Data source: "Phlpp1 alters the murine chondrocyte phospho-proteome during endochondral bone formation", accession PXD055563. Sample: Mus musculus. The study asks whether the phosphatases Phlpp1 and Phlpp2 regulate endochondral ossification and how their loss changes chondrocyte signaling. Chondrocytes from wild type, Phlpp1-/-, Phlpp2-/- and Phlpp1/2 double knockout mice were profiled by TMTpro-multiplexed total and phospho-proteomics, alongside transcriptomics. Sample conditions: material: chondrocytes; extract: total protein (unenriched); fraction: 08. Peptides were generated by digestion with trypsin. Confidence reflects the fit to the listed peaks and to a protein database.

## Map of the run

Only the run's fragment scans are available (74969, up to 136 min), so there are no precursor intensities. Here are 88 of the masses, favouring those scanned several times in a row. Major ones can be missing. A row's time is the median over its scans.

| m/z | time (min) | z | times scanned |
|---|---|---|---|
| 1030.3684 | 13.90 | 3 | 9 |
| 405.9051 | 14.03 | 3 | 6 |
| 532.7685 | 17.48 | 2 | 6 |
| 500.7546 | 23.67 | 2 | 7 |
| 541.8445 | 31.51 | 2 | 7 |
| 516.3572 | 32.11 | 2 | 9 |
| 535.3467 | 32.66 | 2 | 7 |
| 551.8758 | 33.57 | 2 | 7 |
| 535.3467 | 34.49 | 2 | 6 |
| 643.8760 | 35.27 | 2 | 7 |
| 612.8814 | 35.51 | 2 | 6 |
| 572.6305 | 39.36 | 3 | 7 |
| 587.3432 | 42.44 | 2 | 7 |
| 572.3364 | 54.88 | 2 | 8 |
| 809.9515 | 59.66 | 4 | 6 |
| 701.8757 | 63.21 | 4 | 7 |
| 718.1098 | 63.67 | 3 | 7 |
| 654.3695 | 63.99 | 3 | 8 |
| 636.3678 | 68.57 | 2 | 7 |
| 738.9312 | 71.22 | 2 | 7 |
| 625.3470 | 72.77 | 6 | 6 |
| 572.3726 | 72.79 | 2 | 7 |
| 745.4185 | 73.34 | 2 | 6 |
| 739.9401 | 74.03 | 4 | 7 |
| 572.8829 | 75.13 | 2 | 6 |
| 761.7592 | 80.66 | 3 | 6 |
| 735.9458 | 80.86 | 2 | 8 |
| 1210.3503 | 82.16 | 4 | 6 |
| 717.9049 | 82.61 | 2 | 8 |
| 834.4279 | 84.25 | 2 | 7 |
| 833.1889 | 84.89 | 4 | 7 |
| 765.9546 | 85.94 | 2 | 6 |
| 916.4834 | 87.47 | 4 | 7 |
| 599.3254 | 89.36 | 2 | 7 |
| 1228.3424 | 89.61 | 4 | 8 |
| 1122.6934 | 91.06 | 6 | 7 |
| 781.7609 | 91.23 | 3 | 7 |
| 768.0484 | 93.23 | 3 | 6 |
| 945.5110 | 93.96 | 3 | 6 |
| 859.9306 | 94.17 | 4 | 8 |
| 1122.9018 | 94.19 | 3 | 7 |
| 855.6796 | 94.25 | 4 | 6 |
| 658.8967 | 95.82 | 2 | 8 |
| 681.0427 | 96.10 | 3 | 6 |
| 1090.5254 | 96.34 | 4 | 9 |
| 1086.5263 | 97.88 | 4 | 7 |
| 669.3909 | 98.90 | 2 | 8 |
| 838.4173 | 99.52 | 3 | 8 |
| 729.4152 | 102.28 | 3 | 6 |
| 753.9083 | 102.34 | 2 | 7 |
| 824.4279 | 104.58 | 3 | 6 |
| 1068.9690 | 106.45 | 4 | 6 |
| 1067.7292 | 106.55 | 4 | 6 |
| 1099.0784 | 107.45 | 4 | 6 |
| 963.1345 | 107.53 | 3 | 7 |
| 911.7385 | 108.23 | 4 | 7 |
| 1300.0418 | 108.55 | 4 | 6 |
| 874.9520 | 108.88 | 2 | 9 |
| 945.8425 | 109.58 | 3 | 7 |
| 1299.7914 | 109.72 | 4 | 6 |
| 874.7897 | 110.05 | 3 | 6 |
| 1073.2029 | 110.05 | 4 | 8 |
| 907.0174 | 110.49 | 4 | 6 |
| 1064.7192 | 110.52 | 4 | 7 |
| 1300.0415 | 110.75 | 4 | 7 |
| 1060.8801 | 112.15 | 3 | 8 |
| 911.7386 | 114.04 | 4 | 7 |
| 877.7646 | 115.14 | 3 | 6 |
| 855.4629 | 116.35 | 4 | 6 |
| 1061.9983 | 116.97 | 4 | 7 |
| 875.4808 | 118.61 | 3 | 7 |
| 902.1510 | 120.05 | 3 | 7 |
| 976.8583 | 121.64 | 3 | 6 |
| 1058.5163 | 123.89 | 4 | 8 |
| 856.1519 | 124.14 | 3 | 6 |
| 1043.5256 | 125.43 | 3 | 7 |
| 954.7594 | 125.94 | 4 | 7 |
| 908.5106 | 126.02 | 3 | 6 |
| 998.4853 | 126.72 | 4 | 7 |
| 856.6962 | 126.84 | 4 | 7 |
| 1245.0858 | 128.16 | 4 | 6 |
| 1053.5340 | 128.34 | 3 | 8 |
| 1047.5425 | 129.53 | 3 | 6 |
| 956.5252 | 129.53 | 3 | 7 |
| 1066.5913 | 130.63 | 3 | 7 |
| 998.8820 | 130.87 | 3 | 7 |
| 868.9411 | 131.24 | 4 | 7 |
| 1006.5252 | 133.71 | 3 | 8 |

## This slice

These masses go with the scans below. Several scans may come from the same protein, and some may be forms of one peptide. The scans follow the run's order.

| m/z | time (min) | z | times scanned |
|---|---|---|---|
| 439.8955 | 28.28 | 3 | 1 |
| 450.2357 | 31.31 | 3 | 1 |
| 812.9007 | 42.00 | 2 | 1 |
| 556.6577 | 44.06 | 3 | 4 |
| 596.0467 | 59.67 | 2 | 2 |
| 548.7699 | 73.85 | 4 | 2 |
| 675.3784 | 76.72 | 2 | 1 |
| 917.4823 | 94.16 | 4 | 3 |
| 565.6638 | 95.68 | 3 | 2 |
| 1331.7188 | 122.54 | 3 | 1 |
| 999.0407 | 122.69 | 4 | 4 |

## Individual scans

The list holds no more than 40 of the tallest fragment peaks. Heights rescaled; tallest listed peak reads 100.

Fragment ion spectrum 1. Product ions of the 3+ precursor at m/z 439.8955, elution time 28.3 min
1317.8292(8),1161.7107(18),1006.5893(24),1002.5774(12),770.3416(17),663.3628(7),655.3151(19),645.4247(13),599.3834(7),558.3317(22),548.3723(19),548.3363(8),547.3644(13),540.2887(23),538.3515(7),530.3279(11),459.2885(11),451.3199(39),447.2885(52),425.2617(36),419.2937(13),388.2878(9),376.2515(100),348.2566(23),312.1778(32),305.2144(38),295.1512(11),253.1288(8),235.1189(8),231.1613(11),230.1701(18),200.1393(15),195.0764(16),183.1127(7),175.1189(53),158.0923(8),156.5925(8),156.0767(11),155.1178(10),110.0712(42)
Best candidate: (tmtpro)-AATDDDLHR
Confidence: 99%
Lower-ranked matches: none
Source protein: Histone deacetylase complex subunit SAP130 (Sap130, Q8BIH0)
Assignments: 110.07 imm(H), 156.59 y2 2+, 158.09 y1-NH3, 175.12 y1, 295.15 y2-NH3, 305.21 intact tag, 312.18 y2, 348.26 a1, 376.25 b1, 419.29 a2, 425.26 y3, 447.29 b2, 530.33 b3-H2O, 540.29 y4, 548.34 b3, 655.32 y5, 663.36 b4, 770.34 y6

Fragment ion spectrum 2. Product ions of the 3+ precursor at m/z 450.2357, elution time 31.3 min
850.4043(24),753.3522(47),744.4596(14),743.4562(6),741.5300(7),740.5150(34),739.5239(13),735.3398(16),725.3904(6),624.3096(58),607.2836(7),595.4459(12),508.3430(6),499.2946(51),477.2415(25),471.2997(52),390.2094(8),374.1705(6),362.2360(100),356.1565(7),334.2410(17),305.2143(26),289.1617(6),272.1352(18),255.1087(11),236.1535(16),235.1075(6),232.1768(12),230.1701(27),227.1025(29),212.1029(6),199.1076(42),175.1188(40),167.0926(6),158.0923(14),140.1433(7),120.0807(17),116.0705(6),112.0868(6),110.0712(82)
Best candidate: (tmtpro)-GHPEFSTNR
Confidence: 99%
Lower-ranked matches: none
Source protein: Ubiquitin carboxyl-terminal hydrolase 5 (Usp5, P56399)
Assignments: 110.07 imm(H), 112.09 imm(R-NH3), 120.08 imm(F), 158.09 y1-NH3, 175.12 y1, 199.11 int(PE-CO), 227.10 int(PE), 235.11 int(FS), 272.14 y2-NH3, 289.16 y2, 305.21 intact tag, 334.24 a1, 362.24 b1, 374.17 int(PEF), 390.21 y3, 471.30 a2, 477.24 y4, 499.29 b2, 607.28 y5-NH3, 624.31 y5, 725.39 b4, 735.34 y6-H2O, 753.35 y6, 850.40 y7

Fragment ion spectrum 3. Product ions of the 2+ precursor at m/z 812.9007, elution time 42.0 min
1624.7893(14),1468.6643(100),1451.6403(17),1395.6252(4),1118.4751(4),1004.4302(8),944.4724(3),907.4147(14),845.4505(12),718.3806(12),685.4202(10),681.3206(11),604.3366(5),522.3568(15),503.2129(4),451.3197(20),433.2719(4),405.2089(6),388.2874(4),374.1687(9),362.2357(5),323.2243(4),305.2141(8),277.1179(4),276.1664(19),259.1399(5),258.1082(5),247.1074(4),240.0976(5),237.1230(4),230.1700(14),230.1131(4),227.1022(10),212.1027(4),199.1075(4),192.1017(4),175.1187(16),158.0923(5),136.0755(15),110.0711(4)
Best candidate: (tmtpro)-GAGNNPEFEETR
Confidence: 99%
Lower-ranked matches: none
Source protein: LIM domain-containing protein 1 (Limd1, Q9QXD8)
Assignments: 158.09 y1-NH3, 175.12 y1, 259.14 y2-NH3, 276.17 y2, 305.21 intact tag, 362.24 b1, 374.17 int(PEF), 405.21 y3, 433.27 b2, 503.21 int(PEFE), 604.34 b4, 681.32 y5, 718.38 b5, 907.41 y7, 944.47 b7, 1004.43 y8-NH3, 1118.48 y9-NH3, 1624.79 precursor

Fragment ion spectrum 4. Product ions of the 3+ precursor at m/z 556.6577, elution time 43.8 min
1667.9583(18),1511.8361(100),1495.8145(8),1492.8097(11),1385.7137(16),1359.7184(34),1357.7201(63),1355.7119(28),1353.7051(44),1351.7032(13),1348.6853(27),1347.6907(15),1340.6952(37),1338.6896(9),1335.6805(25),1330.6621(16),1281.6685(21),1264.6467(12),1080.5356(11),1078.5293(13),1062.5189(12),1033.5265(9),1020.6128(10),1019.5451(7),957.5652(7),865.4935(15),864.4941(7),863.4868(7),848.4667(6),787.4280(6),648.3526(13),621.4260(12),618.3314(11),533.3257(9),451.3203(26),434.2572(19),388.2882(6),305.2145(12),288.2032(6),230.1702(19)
Best candidate: (tmtpro)-EVDRNEGLK(tmtpro)
Confidence: 90%
Lower-ranked matches: none
Source protein: Ras-related protein Rab-18 (Rab18, P35293)
Assignments: 305.21 intact tag, 434.26 b1, 451.32 y1, 533.33 b2, 621.43 y3, 648.35 b3, 787.43 b4-NH3, 1020.61 y6, 1667.96 precursor

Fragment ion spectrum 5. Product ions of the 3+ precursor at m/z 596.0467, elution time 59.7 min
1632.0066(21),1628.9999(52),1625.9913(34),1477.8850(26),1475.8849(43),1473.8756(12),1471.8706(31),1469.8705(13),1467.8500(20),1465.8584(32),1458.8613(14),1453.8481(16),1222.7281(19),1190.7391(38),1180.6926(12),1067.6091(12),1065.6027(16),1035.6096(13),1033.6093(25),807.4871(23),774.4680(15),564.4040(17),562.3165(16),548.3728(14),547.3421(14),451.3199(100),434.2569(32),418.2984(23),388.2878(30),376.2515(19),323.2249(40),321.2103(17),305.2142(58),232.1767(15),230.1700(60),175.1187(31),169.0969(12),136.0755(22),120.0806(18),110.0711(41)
Best candidate: (tmtpro)-ELK(tmtpro)NEIK(tmtpro)
Confidence: 98%
Lower-ranked matches: none
Source protein: General vesicular transport factor p115 (Uso1, Q9Z1Z0)
Assignments: 305.21 intact tag, 434.26 b1, 451.32 y1, 547.34 b2, 564.40 y2, 807.49 y4, 1222.73 b5

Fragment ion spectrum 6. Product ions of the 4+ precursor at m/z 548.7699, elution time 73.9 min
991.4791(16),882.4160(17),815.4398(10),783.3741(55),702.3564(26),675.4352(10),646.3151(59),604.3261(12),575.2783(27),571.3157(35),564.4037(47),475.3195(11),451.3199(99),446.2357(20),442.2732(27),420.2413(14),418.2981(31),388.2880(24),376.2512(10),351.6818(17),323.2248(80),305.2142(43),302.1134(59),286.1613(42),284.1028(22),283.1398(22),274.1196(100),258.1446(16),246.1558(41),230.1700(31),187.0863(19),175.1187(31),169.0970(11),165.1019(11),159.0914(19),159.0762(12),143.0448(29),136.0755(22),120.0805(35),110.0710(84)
Best candidate: (tmtpro)-DWILPSDYDHAEAEAR
Confidence: 90%
Lower-ranked matches: none
Source protein: Calumenin (Calu, Q6XLQ8)
Assignments: 110.07 imm(H), 136.08 imm(Y), 159.09 imm(W), 175.12 y1, 246.16 y2, 305.21 intact tag, 420.24 b1, 446.24 y4, 575.28 y5, 646.32 y6, 783.37 y7

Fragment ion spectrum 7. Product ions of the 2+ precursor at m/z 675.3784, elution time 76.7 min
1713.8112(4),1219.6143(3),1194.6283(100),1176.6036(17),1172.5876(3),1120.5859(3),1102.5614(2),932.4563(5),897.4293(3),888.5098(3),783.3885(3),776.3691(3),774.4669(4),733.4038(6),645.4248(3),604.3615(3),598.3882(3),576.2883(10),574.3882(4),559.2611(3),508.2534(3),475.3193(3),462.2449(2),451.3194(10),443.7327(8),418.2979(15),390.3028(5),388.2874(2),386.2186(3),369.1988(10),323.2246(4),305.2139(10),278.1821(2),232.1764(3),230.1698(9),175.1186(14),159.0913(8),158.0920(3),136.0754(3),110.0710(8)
Best candidate: (tmtpro)-LGVAENWTR
Confidence: 99%
Lower-ranked matches: none
Source protein: Probable peptidyl-tRNA hydrolase (Ptrh1, Q8BW00)
Assignments: 158.09 y1-NH3, 159.09 imm(W), 175.12 y1, 305.21 intact tag, 390.30 a1, 418.30 b1, 462.24 y3, 475.32 b2, 559.26 y4-NH3, 574.39 b3, 576.29 y4, 645.42 b4, 774.47 b5, 776.37 y6, 888.51 b6, 932.46 y8

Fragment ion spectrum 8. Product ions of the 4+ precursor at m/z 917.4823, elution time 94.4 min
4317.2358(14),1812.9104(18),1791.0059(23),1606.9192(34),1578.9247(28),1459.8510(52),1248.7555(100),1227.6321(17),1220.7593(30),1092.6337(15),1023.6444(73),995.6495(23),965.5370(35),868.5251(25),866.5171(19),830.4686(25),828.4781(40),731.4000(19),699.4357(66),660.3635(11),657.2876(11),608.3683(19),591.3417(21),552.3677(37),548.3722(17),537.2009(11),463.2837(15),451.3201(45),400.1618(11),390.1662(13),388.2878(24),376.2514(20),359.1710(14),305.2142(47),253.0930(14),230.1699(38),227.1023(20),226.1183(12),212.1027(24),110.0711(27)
Best candidate: (tmtpro)-ASQK(tmtpro)PQPNFPSPEYM(ox)IFDHEFTK(tmtpro)
Confidence: 99%
Lower-ranked matches: none
Source protein: General vesicular transport factor p115 (Uso1, Q9Z1Z0)
Assignments: 110.07 imm(H), 212.10 int(PN), 226.12 int(PQ), 227.10 int(PE), 253.09 int(DH), 305.21 intact tag, 359.17 int(PNF), 376.25 b1, 390.17 int(PEY), 400.16 int(FDH), 451.32 y1, 463.28 b2, 537.20 int(PEYM(ox)), 552.37 y2, 591.34 b3, 699.44 y3, 828.48 y4, 965.54 y5, 995.65 a4, 1023.64 b4, 1220.76 a6, 1227.63 y7, 1248.76 b6, 1459.85 b8, 1578.92 a9, 1606.92 b9, 1791.01 b11, 1812.91 y12-CH4SO

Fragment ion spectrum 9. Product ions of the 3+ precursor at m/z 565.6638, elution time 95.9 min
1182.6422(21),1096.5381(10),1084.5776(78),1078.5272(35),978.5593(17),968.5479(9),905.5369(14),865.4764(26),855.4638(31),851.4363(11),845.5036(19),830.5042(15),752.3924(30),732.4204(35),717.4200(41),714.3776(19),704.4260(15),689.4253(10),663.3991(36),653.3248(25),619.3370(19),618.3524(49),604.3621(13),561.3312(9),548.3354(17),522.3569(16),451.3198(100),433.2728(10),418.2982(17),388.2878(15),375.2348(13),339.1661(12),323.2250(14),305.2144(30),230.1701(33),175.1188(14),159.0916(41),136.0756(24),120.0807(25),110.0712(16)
Best candidate: (tmtpro)-GAQGVILVYDVTR
Confidence: 99%
Lower-ranked matches: none
Source protein: Ras-related protein Rab-18 (Rab18, P35293)
Assignments: 136.08 imm(Y), 175.12 y1, 305.21 intact tag, 375.23 y3, 433.27 b2, 561.33 b3, 618.35 b4, 653.32 y5, 689.43 a5, 717.42 b5, 752.39 y6, 830.50 b6, 865.48 y7, 978.56 y8

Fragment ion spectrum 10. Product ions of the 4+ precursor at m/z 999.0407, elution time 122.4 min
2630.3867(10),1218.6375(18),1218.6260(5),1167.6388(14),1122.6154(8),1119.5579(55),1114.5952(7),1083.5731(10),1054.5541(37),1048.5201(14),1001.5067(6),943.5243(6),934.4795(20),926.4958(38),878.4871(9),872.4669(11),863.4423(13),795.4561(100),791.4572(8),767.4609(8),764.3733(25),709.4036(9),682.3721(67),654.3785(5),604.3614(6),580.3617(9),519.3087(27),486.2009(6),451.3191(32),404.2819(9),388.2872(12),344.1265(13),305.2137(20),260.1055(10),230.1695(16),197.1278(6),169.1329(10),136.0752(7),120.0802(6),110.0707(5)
Best candidate: (tmtpro)-VDYIMQLPVPMDAALNK(tmtpro)EELLEYEEK(tmtpro)
Confidence: 99%
Lower-ranked matches: none
Source protein: Ubiquitin carboxyl-terminal hydrolase 5 (Usp5, P56399)
Assignments: 136.08 imm(Y), 169.13 int(PV-CO), 197.13 int(PV), 260.11 int(MQ), 305.21 intact tag, 344.13 int(PMD), 404.28 b1, 451.32 y1, 486.20 int(PMDAA), 519.31 b2, 580.36 y2, 654.38 a3, 682.37 b3, 709.40 y3, 767.46 a4, 795.46 b4, 872.47 y4, 926.50 b5, 1001.51 y5, 1054.55 b6, 1114.60 y6, 1167.64 b7, 2630.39 y17

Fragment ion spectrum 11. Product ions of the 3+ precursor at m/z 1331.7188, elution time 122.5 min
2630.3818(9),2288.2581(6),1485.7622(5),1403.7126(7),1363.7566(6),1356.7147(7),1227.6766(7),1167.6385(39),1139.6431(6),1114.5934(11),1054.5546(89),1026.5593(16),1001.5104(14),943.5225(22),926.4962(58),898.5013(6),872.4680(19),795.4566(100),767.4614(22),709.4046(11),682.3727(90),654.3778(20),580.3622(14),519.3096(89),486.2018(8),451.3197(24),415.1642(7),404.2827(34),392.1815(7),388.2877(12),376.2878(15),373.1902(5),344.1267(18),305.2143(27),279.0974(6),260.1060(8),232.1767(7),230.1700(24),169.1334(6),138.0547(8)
The same neutral mass as scan 10, at another charge and at about the same time. Shared peaks include scan 10's b7, y1, y2, y3, y4, y5, y6 and y17.
Best candidate: (tmtpro)-VDYIMQLPVPMDAALNK(tmtpro)EELLEYEEK(tmtpro)
Confidence: 99%
Lower-ranked matches: none
Source protein: Ubiquitin carboxyl-terminal hydrolase 5 (Usp5, P56399)
Assignments: 260.11 int(MQ), 279.10 int(DY), 305.21 intact tag, 344.13 int(PMD), 373.19 int(IMQ), 376.29 a1, 392.18 int(DYI), 404.28 b1, 415.16 int(PMDA), 451.32 y1, 486.20 int(PMDAA), 519.31 b2, 580.36 y2, 654.38 a3, 682.37 b3, 709.40 y3, 767.46 a4, 795.46 b4, 872.47 y4, 898.50 a5, 926.50 b5, 1001.51 y5, 1026.56 a6, 1054.55 b6, 1114.59 y6, 1139.64 a7, 1167.64 b7, 1227.68 y7, 1356.71 y8, 1363.76 b9, 1485.76 y9, 2630.38 y17

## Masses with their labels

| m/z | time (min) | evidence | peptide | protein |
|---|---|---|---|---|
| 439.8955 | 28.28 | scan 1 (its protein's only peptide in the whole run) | (tmtpro)-AATDDDLHR | Sap130 (rests on one peptide) |
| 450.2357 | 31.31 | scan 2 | (tmtpro)-GHPEFSTNR | Usp5 |
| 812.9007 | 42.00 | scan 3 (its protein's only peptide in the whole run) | (tmtpro)-GAGNNPEFEETR | Limd1 (rests on one peptide) |
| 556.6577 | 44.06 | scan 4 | (tmtpro)-EVDRNEGLK(tmtpro) | Rab18 |
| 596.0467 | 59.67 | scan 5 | (tmtpro)-ELK(tmtpro)NEIK(tmtpro) | Uso1 |
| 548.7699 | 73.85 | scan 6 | (tmtpro)-DWILPSDYDHAEAEAR | Calu |
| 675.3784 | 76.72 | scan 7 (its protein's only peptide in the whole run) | (tmtpro)-LGVAENWTR | Ptrh1 (rests on one peptide) |
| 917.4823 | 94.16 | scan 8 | (tmtpro)-ASQK(tmtpro)PQPNFPSPEYM(ox)IFDHEFTK(tmtpro) | Uso1 |
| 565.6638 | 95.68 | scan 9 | (tmtpro)-GAQGVILVYDVTR | Rab18 |
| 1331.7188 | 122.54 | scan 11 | (tmtpro)-VDYIMQLPVPMDAALNK(tmtpro)EELLEYEEK(tmtpro) | Usp5 |
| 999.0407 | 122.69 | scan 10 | (tmtpro)-VDYIMQLPVPMDAALNK(tmtpro)EELLEYEEK(tmtpro) | Usp5 |

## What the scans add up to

- Scans 2, 10 and 11: 2 peptides of Ubiquitin carboxyl-terminal hydrolase 5 (Usp5, P56399). These scans cover residues 424-432 and 483-508 of its 858 residues.
- Scans 4 and 9: 2 peptides of Ras-related protein Rab-18 (Rab18, P35293). These scans cover residues 80-92 and 130-138 of its 206 residues.
- Scans 5 and 8: 2 peptides of General vesicular transport factor p115 (Uso1, Q9Z1Z0). These scans cover residues 593-615 and 859-865 of its 959 residues.